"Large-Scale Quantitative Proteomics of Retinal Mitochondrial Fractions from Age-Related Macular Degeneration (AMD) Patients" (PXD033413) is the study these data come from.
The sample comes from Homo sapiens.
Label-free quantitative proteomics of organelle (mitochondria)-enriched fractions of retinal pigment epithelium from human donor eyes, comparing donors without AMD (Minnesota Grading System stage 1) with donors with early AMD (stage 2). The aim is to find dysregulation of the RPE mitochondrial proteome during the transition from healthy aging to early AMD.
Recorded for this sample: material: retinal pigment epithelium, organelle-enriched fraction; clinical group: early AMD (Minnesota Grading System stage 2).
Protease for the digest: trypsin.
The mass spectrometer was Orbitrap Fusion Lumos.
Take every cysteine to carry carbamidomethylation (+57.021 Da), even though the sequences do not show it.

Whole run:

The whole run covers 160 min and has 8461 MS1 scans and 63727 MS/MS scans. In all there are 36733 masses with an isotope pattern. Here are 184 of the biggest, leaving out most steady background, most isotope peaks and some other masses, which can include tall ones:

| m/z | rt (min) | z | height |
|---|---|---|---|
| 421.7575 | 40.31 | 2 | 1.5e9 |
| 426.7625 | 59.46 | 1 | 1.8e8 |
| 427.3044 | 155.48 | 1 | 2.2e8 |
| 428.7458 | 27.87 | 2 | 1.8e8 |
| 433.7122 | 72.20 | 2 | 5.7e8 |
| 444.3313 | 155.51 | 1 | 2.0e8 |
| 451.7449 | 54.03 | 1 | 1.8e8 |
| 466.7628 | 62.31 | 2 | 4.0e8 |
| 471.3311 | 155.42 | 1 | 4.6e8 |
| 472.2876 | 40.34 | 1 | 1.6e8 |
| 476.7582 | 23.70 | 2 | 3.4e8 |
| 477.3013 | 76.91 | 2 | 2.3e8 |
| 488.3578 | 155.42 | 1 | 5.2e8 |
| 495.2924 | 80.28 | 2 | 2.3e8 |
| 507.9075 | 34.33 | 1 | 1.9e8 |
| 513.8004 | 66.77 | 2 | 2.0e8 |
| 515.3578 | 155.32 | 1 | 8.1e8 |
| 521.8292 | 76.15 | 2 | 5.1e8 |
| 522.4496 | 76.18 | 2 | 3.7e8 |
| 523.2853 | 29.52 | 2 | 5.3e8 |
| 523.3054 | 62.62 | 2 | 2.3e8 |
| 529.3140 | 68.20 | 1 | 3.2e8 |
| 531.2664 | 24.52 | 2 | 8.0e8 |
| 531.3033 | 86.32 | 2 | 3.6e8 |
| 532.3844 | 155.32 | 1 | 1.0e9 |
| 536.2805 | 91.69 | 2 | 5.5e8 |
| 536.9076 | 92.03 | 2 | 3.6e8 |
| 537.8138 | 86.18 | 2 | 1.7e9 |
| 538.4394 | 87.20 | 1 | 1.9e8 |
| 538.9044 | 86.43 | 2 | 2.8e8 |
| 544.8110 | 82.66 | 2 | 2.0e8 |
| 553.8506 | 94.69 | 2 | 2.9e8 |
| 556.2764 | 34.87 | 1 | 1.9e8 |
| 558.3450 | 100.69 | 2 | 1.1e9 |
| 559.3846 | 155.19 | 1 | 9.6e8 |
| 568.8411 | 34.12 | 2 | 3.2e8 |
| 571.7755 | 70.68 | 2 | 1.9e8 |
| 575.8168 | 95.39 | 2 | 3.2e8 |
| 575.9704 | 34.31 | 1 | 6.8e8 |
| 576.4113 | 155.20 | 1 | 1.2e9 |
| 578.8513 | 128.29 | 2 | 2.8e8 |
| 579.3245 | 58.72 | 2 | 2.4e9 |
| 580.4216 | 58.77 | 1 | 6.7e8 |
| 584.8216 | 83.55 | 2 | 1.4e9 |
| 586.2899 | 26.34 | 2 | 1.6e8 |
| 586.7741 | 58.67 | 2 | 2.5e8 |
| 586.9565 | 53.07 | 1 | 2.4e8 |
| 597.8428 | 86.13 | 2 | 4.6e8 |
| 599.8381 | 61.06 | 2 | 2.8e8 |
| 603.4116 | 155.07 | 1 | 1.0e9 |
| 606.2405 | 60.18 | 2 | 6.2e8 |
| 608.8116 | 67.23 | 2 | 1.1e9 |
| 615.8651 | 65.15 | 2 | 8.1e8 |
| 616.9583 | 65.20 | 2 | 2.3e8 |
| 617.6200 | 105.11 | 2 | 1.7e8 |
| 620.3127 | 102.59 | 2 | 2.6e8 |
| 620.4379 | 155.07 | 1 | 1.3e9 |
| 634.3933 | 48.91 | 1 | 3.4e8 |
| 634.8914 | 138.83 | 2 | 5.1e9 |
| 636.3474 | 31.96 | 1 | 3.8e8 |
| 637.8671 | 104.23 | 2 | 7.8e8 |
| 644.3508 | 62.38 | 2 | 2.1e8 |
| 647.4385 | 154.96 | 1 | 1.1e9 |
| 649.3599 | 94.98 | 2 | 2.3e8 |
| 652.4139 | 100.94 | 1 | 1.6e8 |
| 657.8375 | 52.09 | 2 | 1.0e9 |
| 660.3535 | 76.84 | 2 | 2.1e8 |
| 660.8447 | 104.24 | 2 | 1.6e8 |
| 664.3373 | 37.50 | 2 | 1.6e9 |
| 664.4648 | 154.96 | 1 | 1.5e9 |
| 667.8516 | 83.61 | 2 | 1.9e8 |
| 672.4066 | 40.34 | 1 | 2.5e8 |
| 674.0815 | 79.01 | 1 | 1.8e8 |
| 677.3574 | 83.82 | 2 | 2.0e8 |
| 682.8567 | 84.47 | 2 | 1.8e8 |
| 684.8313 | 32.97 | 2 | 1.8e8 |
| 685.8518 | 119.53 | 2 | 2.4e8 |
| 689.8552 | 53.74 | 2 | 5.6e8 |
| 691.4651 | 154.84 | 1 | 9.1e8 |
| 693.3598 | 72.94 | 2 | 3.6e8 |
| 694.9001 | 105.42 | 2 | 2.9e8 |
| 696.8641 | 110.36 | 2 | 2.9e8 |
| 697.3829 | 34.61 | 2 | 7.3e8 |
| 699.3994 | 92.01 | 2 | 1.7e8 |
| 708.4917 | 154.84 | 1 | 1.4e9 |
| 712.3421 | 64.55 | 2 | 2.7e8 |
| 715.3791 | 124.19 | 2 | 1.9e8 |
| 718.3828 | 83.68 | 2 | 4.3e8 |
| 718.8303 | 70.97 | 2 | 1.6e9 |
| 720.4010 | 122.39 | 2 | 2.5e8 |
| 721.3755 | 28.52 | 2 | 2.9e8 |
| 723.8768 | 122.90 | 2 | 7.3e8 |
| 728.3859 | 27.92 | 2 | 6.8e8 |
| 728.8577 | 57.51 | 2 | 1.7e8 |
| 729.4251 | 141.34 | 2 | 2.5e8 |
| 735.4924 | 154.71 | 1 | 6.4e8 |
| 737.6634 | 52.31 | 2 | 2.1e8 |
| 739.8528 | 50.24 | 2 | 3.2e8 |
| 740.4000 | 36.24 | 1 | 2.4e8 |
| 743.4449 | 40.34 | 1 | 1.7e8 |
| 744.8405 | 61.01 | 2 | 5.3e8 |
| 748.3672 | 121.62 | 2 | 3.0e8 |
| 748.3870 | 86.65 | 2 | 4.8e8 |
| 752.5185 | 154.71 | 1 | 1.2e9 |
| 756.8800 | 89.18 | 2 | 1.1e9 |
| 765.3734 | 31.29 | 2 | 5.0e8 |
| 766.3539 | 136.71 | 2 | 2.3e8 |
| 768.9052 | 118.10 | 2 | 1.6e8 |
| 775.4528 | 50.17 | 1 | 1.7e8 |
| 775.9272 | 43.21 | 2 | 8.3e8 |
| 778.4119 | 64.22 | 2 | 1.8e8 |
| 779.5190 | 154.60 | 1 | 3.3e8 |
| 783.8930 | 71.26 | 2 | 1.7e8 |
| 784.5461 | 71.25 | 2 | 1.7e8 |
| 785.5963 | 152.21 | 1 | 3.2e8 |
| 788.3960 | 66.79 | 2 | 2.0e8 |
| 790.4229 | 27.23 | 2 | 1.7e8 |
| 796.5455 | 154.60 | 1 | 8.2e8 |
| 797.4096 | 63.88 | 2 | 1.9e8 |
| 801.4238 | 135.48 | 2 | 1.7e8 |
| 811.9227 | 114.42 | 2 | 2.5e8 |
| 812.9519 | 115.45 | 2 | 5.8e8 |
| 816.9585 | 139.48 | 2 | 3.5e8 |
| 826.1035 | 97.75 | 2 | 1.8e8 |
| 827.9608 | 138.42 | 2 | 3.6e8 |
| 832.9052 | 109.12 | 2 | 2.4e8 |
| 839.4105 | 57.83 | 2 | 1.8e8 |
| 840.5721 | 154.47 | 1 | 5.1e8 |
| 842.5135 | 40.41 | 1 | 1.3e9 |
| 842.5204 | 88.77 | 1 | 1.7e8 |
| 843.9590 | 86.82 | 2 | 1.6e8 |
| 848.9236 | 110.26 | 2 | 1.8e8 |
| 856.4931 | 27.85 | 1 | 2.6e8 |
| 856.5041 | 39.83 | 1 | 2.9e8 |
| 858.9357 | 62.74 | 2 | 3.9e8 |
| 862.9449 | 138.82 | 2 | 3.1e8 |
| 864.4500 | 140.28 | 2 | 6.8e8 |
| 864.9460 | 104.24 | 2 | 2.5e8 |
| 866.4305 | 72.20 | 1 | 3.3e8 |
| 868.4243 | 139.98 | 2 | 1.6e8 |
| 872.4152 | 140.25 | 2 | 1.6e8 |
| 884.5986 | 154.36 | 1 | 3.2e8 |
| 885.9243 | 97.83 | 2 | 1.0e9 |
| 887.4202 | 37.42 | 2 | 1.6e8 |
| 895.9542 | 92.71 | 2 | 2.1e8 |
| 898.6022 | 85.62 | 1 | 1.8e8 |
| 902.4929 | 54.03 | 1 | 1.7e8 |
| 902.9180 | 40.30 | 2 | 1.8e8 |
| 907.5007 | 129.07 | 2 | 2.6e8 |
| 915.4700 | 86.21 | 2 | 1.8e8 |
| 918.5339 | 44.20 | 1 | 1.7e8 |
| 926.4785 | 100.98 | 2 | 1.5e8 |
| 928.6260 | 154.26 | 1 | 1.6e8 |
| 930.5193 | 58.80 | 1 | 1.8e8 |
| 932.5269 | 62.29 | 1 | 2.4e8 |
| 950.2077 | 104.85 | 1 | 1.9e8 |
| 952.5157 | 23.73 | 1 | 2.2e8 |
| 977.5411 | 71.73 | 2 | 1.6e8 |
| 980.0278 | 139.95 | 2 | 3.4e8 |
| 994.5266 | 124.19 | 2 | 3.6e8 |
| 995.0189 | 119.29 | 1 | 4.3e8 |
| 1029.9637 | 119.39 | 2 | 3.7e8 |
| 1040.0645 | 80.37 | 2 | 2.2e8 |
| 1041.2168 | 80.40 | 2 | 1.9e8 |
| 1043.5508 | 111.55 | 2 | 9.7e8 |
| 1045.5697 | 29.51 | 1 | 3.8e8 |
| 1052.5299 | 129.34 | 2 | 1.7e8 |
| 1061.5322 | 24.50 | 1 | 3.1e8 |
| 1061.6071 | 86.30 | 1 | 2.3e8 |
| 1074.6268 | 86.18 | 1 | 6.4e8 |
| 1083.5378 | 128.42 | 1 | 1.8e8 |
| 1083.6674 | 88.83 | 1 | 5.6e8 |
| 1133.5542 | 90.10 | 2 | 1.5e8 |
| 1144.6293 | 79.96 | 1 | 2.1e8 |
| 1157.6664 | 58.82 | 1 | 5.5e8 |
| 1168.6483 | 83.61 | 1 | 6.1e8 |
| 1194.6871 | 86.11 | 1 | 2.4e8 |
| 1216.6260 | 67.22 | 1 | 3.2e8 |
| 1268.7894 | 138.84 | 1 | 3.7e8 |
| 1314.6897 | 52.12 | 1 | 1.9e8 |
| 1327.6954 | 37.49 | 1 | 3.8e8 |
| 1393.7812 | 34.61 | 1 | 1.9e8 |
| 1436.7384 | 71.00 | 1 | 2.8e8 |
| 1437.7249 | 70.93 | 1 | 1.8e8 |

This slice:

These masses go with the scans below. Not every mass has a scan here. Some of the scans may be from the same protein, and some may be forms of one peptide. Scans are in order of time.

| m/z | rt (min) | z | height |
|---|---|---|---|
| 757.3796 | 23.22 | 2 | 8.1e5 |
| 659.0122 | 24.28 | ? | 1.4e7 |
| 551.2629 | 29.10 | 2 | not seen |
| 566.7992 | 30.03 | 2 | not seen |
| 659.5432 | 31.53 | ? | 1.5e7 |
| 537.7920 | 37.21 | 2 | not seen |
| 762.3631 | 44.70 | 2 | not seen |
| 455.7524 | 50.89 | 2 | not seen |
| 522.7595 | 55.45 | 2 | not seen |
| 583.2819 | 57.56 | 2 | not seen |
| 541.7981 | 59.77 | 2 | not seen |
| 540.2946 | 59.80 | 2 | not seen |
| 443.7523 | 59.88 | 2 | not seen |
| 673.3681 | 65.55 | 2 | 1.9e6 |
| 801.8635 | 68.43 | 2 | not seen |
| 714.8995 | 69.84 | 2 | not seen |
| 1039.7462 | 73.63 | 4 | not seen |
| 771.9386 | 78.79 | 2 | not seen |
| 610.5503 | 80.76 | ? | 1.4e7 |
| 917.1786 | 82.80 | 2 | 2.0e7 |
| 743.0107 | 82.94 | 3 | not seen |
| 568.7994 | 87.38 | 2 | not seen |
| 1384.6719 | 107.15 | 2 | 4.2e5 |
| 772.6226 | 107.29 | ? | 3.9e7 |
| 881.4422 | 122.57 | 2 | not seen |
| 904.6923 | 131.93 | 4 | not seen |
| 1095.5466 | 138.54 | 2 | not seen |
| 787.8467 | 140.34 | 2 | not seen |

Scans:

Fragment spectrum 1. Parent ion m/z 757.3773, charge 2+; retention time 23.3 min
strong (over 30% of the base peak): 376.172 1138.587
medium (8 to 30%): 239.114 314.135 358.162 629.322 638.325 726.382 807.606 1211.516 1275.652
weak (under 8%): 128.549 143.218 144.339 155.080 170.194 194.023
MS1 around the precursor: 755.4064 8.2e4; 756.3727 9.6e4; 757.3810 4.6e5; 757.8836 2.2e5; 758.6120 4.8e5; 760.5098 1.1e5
Assignments: y6 = 726.382, y10 = 1138.587, y11 = 1275.652, y11++ = 638.325, b2 = 239.114, b3 = 376.172, y11-H2O++ = 629.322, b3-H2O = 358.162
Interpretation: THHPISDHEATLR
Posterior probability: 0.45
Other candidates: THHPLSDHEATLR (confidence 0.45)
Mass alone cannot separate the I and L versions.

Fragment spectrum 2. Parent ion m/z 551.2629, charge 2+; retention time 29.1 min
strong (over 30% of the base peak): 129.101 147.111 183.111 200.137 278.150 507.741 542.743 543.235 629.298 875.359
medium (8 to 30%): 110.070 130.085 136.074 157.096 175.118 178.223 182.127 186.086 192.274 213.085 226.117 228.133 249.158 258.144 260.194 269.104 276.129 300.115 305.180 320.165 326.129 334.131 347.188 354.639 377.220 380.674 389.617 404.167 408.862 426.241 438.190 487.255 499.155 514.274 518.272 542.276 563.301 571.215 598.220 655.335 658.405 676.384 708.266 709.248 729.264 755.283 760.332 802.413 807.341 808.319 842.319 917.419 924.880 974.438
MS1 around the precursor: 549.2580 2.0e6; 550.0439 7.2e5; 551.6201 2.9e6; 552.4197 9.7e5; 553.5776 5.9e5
Assignments: y1 = 147.111, y2 = 260.194, y4 = 518.272, y5 = 655.335, y7 = 917.419, y8++ = 507.741, b3 = 300.115, b7 = 842.319, y1-H2O = 129.101, y1-NH3 = 130.085, a2 = 157.096, prec-NH3++ = 542.743, immonium H = 110.070
Interpretation: SPDFHEEIK
Posterior probability: 0.99

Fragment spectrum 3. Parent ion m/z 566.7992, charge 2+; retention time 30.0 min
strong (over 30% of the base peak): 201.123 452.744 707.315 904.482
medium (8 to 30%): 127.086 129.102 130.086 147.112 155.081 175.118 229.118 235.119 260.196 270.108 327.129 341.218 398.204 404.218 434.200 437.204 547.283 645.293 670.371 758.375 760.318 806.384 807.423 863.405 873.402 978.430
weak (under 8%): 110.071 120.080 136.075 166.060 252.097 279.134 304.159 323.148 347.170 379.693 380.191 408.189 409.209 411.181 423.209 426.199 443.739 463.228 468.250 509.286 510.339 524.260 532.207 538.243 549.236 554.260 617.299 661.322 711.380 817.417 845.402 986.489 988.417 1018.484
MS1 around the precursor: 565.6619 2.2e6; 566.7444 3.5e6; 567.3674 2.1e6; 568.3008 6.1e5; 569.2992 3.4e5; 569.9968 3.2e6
Assignments: y1 = 147.112, y2 = 260.196, y4 = 510.339, y5 = 670.371, y6 = 807.423, y6++ = 404.218, y7 = 904.482, y7++ = 452.744, y8++ = 509.286, b2 = 229.118, b4 = 463.228, b6 = 760.318, b7 = 873.402, b7++ = 437.204, b8 = 986.489, y1-H2O = 129.102, y1-NH3 = 130.086, a2 = 201.123, a7 = 845.402, internal-PH = 235.119, internal-CHL = 411.181, internal-PHCH = 532.207, internal-PHCHL = 645.293, internal-PHCHLI = 758.375, immonium H = 110.071
Interpretation: DLPHCHLIK
Posterior probability: 0.99

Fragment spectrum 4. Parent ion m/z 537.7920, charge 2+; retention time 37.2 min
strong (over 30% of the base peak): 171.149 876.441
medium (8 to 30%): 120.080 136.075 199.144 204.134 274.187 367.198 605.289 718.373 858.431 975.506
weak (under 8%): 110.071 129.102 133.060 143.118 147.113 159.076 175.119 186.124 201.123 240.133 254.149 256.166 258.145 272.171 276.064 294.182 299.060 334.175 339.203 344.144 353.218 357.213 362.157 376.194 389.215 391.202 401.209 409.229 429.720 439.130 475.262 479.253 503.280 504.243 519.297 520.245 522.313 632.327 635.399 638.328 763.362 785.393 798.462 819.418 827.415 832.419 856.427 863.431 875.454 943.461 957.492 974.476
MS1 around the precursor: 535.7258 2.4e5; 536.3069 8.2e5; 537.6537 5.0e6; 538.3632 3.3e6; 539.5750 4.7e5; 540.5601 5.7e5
Assignments: y1 = 175.119, y2 = 274.187, y3 = 389.215, y4 = 504.243, y5 = 605.289, y6 = 718.373, y7 = 819.418, y8 = 876.441, y9 = 975.506, b2 = 199.144, b3 = 256.166, b4 = 357.213, y7-H2O++ = 401.209, y8-H2O = 858.431, y8-H2O++ = 429.720, y9-H2O = 957.492, y9-H2O++ = 479.253, b4-H2O = 339.203, a2 = 171.149, internal-GT = 159.076, internal-VGT-H2O = 240.133, internal-VGT = 258.145
Interpretation: VVGTITDDVR
Posterior probability: 0.99

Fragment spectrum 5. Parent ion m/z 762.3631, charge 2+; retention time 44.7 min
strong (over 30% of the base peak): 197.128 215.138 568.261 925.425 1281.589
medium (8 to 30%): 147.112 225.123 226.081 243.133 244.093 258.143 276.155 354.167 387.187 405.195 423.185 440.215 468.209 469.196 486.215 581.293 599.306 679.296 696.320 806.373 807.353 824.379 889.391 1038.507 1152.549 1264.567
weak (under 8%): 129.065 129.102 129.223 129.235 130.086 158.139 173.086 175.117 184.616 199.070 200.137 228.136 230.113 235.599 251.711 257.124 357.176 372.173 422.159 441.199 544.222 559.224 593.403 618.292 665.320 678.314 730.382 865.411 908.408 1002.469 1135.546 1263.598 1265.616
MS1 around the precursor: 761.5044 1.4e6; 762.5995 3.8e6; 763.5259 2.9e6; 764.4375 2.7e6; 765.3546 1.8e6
Assignments: y1 = 147.112, y2 = 276.155, y3 = 405.195, y4 = 568.261, y5 = 696.320, y6 = 824.379, y7 = 925.425, y8 = 1038.507, y9 = 1152.549, y10 = 1281.589, b2 = 243.133, b3 = 372.173, b4 = 486.215, b5 = 599.306, y1-H2O = 129.102, y1-NH3 = 130.086, y2-H2O = 258.143, y3-H2O = 387.187, y5-H2O = 678.314, y5-NH3 = 679.296, y6-H2O = 806.373, y6-NH3 = 807.353, y7-NH3 = 908.408, y10-H2O = 1263.598, y10-NH3 = 1264.567, b2-H2O = 225.123, b3-H2O = 354.167, b4-H2O = 468.209, b4-NH3 = 469.196, b5-H2O = 581.293, a2 = 215.138, internal-NL-CO = 200.137, internal-EN-H2O = 226.081, internal-NL = 228.136, internal-TQ = 230.113, internal-EN = 244.093, internal-QQ = 257.124, internal-IEN = 357.176
Interpretation: EIENLTQQYEEK
Posterior probability: 0.99

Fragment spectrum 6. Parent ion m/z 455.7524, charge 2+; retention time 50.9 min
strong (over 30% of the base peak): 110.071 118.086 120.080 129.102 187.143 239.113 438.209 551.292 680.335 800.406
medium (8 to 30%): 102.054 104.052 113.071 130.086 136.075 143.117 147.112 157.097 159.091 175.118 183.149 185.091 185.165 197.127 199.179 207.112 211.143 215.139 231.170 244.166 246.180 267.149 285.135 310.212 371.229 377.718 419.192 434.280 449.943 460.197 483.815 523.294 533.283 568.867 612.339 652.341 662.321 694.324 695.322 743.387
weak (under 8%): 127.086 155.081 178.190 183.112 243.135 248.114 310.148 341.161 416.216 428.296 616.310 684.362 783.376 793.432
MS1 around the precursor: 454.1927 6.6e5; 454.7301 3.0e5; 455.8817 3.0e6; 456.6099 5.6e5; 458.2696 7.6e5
Assignments: y1 = 118.086, y2 = 231.170, b2 = 239.113, b3 = 310.148, b4 = 438.209, b5 = 551.292, b6 = 680.335, b5-H2O = 533.283, b6-H2O = 662.321, a5 = 523.294, a6 = 652.341, immonium E = 102.054, immonium H = 110.071
Interpretation: HTAQIEIV
Posterior probability: 0.99

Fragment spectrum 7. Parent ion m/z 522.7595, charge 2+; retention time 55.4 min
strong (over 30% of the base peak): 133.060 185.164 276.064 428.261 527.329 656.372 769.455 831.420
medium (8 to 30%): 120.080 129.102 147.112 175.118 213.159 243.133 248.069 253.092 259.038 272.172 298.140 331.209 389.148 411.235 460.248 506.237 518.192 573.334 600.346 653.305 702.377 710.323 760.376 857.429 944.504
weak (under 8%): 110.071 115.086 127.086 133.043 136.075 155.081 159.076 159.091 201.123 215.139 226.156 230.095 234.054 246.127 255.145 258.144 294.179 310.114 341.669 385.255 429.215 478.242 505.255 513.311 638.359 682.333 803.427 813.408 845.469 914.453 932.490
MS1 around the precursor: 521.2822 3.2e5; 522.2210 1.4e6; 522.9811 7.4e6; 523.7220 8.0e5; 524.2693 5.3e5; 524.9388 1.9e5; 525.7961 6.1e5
Assignments: y1 = 175.118, y3 = 331.209, y4 = 428.261, y5 = 527.329, y6 = 656.372, y7 = 769.455, b2 = 276.064, b3 = 389.148, b4 = 518.192, y4-NH3 = 411.235, y6-H2O = 638.359, a2 = 248.069, internal-PG-CO = 127.086, internal-PG = 155.081, internal-IE-CO = 215.139, internal-IE = 243.133, immonium C(cam) = 133.043
Interpretation: DCIEVPGVR
Posterior probability: 0.99

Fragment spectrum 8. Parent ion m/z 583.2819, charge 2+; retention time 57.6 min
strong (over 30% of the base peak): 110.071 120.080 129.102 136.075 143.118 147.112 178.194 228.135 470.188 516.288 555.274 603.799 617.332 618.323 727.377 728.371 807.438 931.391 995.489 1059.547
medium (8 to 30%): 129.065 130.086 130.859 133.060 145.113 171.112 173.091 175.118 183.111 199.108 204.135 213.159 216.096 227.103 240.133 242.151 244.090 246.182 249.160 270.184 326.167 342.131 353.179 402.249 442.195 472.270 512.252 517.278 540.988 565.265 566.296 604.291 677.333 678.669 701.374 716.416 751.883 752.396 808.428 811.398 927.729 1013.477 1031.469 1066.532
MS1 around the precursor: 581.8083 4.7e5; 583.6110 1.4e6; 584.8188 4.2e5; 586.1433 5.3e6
Assignments: no ion series assigned
Interpretation: no confident match

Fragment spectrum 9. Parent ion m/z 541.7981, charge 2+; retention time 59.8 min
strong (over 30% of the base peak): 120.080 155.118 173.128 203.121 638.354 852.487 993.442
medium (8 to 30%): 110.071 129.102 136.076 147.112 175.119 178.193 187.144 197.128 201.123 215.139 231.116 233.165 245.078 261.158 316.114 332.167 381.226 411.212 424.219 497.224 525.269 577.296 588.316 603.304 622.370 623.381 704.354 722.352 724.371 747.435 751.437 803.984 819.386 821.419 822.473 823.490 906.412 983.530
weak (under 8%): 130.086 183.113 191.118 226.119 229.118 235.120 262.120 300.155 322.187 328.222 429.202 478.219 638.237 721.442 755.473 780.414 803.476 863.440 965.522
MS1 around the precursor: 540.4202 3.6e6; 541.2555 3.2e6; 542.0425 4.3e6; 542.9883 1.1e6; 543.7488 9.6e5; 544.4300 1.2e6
Assignments: y1 = 147.112, y2 = 261.158, y3 = 424.219, y4 = 525.269, y5 = 638.354, y6 = 751.437, y7 = 852.487, y8 = 983.530, b2 = 231.116, b3 = 332.167, y1-H2O = 129.102, y1-NH3 = 130.086, y8-H2O = 965.522, a2 = 203.121, internal-TLI = 328.222, immonium Y = 136.076
Interpretation: VMTLITYNK
Posterior probability: 0.99
Likely co-fragmented peptide: SLEDALSSDTSGHFR, charge 3, m/z 541.25; its peaks: y1 = 175.119, b2 = 201.123, y2 = 322.187, y5 = 603.304, y6 = 704.354, y8 = 906.412, y9 = 993.442

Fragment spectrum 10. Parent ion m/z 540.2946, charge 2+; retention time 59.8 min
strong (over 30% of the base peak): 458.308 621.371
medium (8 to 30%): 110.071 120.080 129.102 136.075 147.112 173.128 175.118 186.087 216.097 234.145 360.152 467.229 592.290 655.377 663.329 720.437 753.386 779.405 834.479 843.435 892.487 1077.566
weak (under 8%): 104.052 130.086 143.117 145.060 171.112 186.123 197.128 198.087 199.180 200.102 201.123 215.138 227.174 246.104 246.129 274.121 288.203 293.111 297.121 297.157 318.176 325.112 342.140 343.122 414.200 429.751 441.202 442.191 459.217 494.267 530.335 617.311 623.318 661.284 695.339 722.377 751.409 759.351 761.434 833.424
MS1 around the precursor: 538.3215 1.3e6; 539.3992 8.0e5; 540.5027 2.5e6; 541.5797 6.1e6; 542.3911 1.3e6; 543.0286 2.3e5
Assignments: y1 = 175.118, y2 = 288.203, y4 = 458.308, y5 = 621.371, y6 = 720.437, y7 = 834.479, b2 = 145.060, b3 = 246.104, b4 = 360.152, b5 = 459.217, b4-H2O = 342.140, b4-NH3 = 343.122, b5-H2O = 441.202, b5-NH3 = 442.191, b7-H2O = 661.284, internal-GI-CO = 143.117, internal-GI = 171.112, internal-TN-H2O = 198.087, internal-IL-CO = 199.180, internal-TN = 216.097, internal-IL = 227.174, immonium Y = 136.075
Interpretation: SGTNVYGILR
Posterior probability: 0.99

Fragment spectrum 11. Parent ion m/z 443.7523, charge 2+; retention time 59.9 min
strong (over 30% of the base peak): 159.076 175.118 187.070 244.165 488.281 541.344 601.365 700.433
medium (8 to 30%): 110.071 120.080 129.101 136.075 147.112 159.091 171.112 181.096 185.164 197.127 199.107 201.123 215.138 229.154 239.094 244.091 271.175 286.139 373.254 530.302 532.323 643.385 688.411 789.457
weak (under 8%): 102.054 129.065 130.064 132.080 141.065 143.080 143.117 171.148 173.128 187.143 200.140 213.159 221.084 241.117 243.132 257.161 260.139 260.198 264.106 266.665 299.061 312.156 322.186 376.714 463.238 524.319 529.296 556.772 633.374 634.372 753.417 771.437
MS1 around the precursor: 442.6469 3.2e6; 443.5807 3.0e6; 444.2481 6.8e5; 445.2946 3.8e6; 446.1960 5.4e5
Assignments: y1 = 175.118, y3 = 373.254, y4 = 488.281, y5 = 601.365, y6 = 700.433, b2 = 187.070, b3 = 286.139, y2-NH3 = 257.161, a2 = 159.076
Interpretation: DAVLDVVR
Posterior probability: 0.99

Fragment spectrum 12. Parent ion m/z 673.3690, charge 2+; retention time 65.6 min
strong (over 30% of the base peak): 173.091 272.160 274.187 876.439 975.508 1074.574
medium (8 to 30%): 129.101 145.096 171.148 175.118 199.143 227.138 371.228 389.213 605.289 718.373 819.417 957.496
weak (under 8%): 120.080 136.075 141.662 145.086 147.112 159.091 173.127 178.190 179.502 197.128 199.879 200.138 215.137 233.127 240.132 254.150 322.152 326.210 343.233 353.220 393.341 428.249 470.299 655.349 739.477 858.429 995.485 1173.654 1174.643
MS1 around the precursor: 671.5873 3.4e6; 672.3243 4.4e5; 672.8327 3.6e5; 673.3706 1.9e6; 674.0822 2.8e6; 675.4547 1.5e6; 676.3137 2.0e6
Relative to scan 4, the neutral mass is about 271.15 Da heavier. Shared peaks include scan 4's y1, y2, y3, y5, y6, y7, y8 and y9. Moved by the same mass: that scan's b2 to 470.299 (b5 here).
Assignments: y1 = 175.118, y2 = 274.187, y3 = 389.213, y5 = 605.289, y6 = 718.373, y7 = 819.417, y8 = 876.439, y9 = 975.508, y10 = 1074.574, y11 = 1173.654, b2 = 173.091, b3 = 272.160, b4 = 371.228, b5 = 470.299, y8-H2O = 858.429, y9-H2O = 957.496, b3-H2O = 254.150, b4-H2O = 353.220, a2 = 145.096, a4 = 343.233, internal-VV-CO = 171.148, internal-TI-H2O = 197.128, internal-VV = 199.143, internal-TI = 215.137
Interpretation: TAVVVGTITDDVR
Posterior probability: 0.99

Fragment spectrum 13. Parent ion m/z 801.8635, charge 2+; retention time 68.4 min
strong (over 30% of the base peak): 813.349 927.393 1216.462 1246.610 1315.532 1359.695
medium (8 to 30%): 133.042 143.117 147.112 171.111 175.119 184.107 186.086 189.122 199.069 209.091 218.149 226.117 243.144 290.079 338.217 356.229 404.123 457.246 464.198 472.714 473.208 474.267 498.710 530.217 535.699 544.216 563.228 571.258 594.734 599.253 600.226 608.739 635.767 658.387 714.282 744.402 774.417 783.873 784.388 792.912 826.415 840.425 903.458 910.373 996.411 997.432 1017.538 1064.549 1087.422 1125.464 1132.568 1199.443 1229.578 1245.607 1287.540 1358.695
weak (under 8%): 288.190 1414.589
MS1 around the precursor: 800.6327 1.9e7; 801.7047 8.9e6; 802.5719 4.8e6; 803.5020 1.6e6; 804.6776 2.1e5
Assignments: y2 = 189.122, y3 = 288.190, b2 = 186.086, b5 = 599.253, b6 = 714.282, b7 = 813.349, b8 = 927.393, b8++ = 464.198, b9 = 1087.422, b9++ = 544.216, b10 = 1216.462, b10++ = 608.739, b11 = 1315.532, b12 = 1414.589, y2-H2O = 171.111, b8-NH3 = 910.373, b9-NH3++ = 535.699, b10-NH3 = 1199.443, b10-NH3++ = 600.226, a5 = 571.258, a11 = 1287.540, internal-CE = 290.079, internal-NCE = 404.123, immonium C(cam) = 133.042
Interpretation: ANEFHDVNCEVVAV
Posterior probability: 0.99

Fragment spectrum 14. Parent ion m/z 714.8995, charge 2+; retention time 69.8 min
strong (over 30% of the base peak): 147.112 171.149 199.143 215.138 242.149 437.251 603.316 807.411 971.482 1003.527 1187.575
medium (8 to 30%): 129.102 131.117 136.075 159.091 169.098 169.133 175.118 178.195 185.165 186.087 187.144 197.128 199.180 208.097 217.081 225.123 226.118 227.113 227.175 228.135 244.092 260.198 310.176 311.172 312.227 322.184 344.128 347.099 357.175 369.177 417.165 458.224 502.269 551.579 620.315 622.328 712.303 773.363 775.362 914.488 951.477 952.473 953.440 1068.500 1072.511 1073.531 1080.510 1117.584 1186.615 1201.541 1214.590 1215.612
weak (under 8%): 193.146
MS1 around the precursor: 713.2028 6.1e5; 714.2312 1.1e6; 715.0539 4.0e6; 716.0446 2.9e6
Assignments: y2 = 227.113, y4 = 437.251, y6 = 622.328, y8 = 807.411, y10 = 1003.527, y10++ = 502.269, y11 = 1117.584, b2 = 199.143, b3 = 312.227, y3-H2O = 322.184, a2 = 171.149, internal-NPV = 311.172
Interpretation: VVLNPVNAGQPLHA
Posterior probability: 0.99

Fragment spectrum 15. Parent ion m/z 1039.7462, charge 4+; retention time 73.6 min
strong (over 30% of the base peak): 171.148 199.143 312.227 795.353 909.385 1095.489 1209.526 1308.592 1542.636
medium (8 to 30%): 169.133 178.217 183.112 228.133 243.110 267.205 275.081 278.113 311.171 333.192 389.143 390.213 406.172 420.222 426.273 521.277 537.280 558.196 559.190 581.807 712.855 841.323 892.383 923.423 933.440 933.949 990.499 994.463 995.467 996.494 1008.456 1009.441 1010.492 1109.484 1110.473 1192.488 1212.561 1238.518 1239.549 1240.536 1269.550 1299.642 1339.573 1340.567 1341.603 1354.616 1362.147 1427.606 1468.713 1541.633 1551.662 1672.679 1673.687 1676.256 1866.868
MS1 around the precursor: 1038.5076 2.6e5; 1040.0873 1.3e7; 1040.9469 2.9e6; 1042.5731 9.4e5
Assignments: y2 = 333.192, y3 = 420.222, y4 = 521.277, y6 = 795.353, y7 = 909.385, y8 = 1008.456, y9 = 1095.489, y10 = 1209.526, y11 = 1308.592, y13 = 1551.662, b2 = 199.143, b3 = 312.227, b4 = 426.273, b34+++ = 1212.561, y10-NH3 = 1192.488, a2 = 171.148, internal-LN = 228.133, internal-NAG = 243.110, internal-CN = 275.081, internal-NPV = 311.171, internal-PGCNE = 558.196
Interpretation: VVLNPVNAGQPLHASSHQLVDNPGCNEVNSVNCNTSWK
Posterior probability: 0.90

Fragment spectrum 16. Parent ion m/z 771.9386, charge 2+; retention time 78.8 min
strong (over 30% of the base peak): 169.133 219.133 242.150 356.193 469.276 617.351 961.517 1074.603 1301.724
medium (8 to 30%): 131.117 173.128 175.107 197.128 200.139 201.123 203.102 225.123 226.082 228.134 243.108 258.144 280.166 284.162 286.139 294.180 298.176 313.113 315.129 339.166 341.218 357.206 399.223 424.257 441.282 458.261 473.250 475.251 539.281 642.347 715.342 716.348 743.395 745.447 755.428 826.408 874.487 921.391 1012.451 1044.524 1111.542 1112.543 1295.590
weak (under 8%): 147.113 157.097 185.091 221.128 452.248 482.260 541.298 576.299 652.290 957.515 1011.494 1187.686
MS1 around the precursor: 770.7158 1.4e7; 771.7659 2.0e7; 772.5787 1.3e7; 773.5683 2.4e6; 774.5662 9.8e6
Assignments: y2 = 219.133, y6 = 617.351, y7 = 745.447, y8 = 874.487, y9 = 961.517, y10 = 1074.603, y11 = 1187.686, y12 = 1301.724, b2 = 242.150, b3 = 356.193, b4 = 469.276, y2-H2O = 201.123, b2-NH3 = 225.123, b3-NH3 = 339.166, b4-NH3 = 452.248, a4 = 441.282, internal-TT-CO = 175.107, internal-TT-H2O = 185.091, internal-NI-CO = 200.139, internal-TT = 203.102, internal-NI = 228.134, internal-QN = 243.108, internal-EK = 258.144, internal-PTV-H2O = 280.166, internal-PTV = 298.176, internal-NIL = 341.218, internal-PTVT = 399.223, internal-LSEK = 458.261
Interpretation: IQNILSEKPTVTTV
Posterior probability: 0.99

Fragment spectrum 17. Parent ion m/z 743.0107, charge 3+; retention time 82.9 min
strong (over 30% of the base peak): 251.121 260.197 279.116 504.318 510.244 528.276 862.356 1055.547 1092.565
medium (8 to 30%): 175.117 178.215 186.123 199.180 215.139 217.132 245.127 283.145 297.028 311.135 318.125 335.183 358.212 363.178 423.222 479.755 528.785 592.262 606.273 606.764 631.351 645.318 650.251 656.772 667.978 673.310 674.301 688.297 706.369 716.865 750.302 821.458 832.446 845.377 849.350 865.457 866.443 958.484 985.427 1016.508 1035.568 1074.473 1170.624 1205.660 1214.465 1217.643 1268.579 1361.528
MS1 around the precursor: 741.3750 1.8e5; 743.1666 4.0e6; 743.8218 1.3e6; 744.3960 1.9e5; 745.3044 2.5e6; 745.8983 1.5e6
Assignments: y2 = 260.197, y4 = 504.318, y6 = 706.369, y8 = 1016.508, y10 = 1268.579, y16+++ = 667.978, b4 = 363.178, b5 = 510.244, b6 = 673.310, b8 = 845.377, b10 = 1074.473, b11++ = 606.273, b15++ = 862.356, a4 = 335.183, a6 = 645.318, internal-PFL = 358.212
Interpretation: GPAHFYATNDHYFSDPFLK
Posterior probability: 0.99

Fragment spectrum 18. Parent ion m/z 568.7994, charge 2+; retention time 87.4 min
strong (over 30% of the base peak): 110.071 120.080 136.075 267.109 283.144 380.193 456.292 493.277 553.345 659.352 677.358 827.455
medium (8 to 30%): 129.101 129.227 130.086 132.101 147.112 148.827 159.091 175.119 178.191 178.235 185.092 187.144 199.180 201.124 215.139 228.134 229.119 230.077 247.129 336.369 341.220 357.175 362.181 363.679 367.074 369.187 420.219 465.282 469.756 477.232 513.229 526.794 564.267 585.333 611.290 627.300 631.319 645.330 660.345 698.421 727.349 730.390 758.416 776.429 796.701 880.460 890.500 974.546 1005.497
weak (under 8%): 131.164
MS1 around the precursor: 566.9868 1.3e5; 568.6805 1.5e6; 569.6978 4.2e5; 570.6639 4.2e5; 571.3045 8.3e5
Assignments: y1 = 132.101, y2 = 247.129, b2 = 267.109, b3 = 380.193, b4 = 493.277, b6 = 677.358, b7 = 776.429, b9 = 1005.497, y2-H2O = 229.119, y6-NH3 = 627.300, b3-H2O = 362.181, b6-H2O = 659.352, b7-H2O = 758.416, a4 = 465.282, internal-PSVND = 513.229, immonium H = 110.071
Interpretation: HELLPSVNDI
Posterior probability: 0.99

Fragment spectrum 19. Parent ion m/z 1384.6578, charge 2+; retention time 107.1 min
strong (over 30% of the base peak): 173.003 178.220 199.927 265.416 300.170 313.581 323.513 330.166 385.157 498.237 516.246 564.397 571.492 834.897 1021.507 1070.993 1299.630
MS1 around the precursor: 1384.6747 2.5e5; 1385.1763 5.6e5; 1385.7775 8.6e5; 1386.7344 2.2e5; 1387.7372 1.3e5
Assignments: y10 = 1021.507, y12 = 1299.630, b2 = 300.170, b4 = 516.246, b4-H2O = 498.237, internal-SEI = 330.166
Interpretation: LWSEIPSEIAIDDYDSSGASKDEIK
Posterior probability: 0.60
Other candidates: none of these (confidence 0.40)

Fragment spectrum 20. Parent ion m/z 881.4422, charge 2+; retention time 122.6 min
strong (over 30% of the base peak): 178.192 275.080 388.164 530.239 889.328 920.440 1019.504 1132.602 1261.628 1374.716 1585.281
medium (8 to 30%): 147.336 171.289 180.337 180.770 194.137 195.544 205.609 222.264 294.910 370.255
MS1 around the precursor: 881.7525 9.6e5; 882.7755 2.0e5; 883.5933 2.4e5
Assignments: y7 = 920.440, y8 = 1019.504, y9 = 1132.602, y10 = 1261.628, y11 = 1374.716, b2 = 275.080, b3 = 388.164
Interpretation: NCLIELVNCQMVLR
Posterior probability: 0.90

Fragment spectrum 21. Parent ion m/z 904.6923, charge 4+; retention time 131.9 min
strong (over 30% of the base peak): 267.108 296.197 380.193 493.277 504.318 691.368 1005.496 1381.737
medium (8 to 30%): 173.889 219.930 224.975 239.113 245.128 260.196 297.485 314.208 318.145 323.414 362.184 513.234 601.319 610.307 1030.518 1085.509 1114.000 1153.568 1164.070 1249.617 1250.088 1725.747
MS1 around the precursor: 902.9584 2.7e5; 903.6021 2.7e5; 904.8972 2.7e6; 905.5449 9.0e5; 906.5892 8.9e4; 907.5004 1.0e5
Relative to scan 18, this peptide measures about 2479.16 Da heavier. Shared peaks include scan 18's b2, b3, b4 and b9.
Assignments: y2 = 260.196, y4 = 504.318, y9 = 1153.568, y18++ = 1085.509, b2 = 267.108, b3 = 380.193, b4 = 493.277, b9 = 1005.496, b3-H2O = 362.184, b11-H2O++ = 601.319, a2 = 239.113, internal-PF = 245.128, internal-PSVND = 513.234
Interpretation: HELLPSVNDITAVGPAHFYATNDHYFSDPFLK
Posterior probability: 0.90

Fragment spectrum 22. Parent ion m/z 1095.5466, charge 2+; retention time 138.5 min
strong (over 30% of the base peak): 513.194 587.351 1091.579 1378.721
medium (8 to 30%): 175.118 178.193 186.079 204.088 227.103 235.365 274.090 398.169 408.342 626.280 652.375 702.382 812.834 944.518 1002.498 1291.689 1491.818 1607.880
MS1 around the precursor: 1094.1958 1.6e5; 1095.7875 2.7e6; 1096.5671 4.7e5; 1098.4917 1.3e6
Assignments: y1 = 175.118, y5 = 587.351, y6 = 702.382, y8 = 944.518, y9 = 1091.579, y11 = 1291.689, y12 = 1378.721, y13 = 1491.818, y18++ = 1002.498, internal-PE = 227.103, internal-PEGN = 398.169, internal-PEGND = 513.194, internal-PEGNDI = 626.280
Interpretation: SVPEGNDISSIFELDPTTLR
Posterior probability: 0.90

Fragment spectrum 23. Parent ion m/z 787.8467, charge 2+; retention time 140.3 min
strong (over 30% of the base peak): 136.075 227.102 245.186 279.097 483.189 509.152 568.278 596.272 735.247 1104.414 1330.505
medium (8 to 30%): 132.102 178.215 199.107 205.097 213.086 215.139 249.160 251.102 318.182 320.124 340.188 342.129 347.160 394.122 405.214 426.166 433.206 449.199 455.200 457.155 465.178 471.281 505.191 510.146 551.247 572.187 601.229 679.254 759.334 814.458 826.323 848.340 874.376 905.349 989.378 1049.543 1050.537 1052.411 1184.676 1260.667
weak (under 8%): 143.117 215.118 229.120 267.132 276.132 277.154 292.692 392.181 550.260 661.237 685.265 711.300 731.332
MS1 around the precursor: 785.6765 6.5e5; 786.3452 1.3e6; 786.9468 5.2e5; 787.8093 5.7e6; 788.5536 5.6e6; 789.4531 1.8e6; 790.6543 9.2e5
Assignments: y1 = 132.102, y2 = 245.186, y4 = 471.281, b2 = 279.097, b3 = 426.166, b4 = 483.189, b5 = 596.272, b6 = 759.334, b9 = 1104.414, b11 = 1330.505, b4-H2O = 465.178, a2 = 251.102, a5 = 568.278, internal-FGI = 318.182, internal-DFG = 320.124, internal-PEI = 340.188, internal-DPE = 342.129, internal-IYD = 392.181, internal-YDD = 394.122, internal-DFGI = 433.206, internal-GIYD = 449.199, internal-DDPE = 457.155, internal-YDDD = 509.152, immonium Y = 136.075
Interpretation: YDFGIYDDDPEII
Posterior probability: 0.99

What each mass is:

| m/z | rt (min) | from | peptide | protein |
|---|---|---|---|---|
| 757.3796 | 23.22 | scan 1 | THHPISDHEATLR (I or L uncertain) | HLA-A (or a close relative) |
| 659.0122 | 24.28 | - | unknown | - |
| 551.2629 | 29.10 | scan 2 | SPDFHEEIK | DOCK7 |
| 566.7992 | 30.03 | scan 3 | DLPHCHLIK | PON2 |
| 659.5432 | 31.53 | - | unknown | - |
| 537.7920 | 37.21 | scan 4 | VVGTITDDVR | RPL18 |
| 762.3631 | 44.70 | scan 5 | EIENLTQQYEEK | MYH11 |
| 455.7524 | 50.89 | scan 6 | HTAQIEIV | ITPR1 (or a close relative) |
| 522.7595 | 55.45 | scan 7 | DCIEVPGVR | LMAN2L |
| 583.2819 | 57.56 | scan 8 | unknown | - |
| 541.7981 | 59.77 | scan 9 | VMTLITYNK | SORCS2 |
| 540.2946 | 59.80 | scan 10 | SGTNVYGILR | GPAA1 |
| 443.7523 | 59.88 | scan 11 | DAVLDVVR | TUBB4A (or a close relative) |
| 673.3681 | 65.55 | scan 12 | TAVVVGTITDDVR | RPL18 |
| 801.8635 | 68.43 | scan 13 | ANEFHDVNCEVVAV | PRDX3 |
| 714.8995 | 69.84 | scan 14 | VVLNPVNAGQPLHA | ITPR1 |
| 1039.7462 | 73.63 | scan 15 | VVLNPVNAGQPLHASSHQLVDNPGCNEVNSVNCNTSWK | ITPR1 |
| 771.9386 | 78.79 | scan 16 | IQNILSEKPTVTTV | PON2 |
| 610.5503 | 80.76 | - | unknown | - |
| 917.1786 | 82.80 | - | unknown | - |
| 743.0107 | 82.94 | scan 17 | GPAHFYATNDHYFSDPFLK | PON2 |
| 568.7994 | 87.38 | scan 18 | HELLPSVNDI | PON2 |
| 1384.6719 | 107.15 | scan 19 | LWSEIPSEIAIDDYDSSGASKDEIK (uncertain) | ITPR1, if the peptide is right |
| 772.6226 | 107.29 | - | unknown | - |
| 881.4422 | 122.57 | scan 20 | NCLIELVNCQMVLR | BLTP2 |
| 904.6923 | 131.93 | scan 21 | HELLPSVNDITAVGPAHFYATNDHYFSDPFLK | PON2 |
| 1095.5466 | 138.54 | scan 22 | SVPEGNDISSIFELDPTTLR | ITPR1 |
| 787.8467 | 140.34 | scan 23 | YDFGIYDDDPEII | DNAJC10 |

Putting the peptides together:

- Scans 3, 16, 17, 18 and 21: 5 peptides of Serum paraoxonase/arylesterase 2 (PON2, Q15165). These scans cover residues 38-46, 160-191 and 306-319 of its 354 residues.
- Scans 4 and 12: 2 peptides of Large ribosomal subunit protein eL18 (RPL18, Q07020). These scans cover residues 79-91 of its 188 residues.
- Scans 6, 14, 15 and 22: 4 peptides of Inositol 1,4,5-trisphosphate-gated calcium channel ITPR1 (ITPR1, Q14643). These scans cover residues 182-219, 357-376 and 2200-2207 of its 2758 residues. 1 of the peptides could also come from a close relative. Scan 19 may belong here too.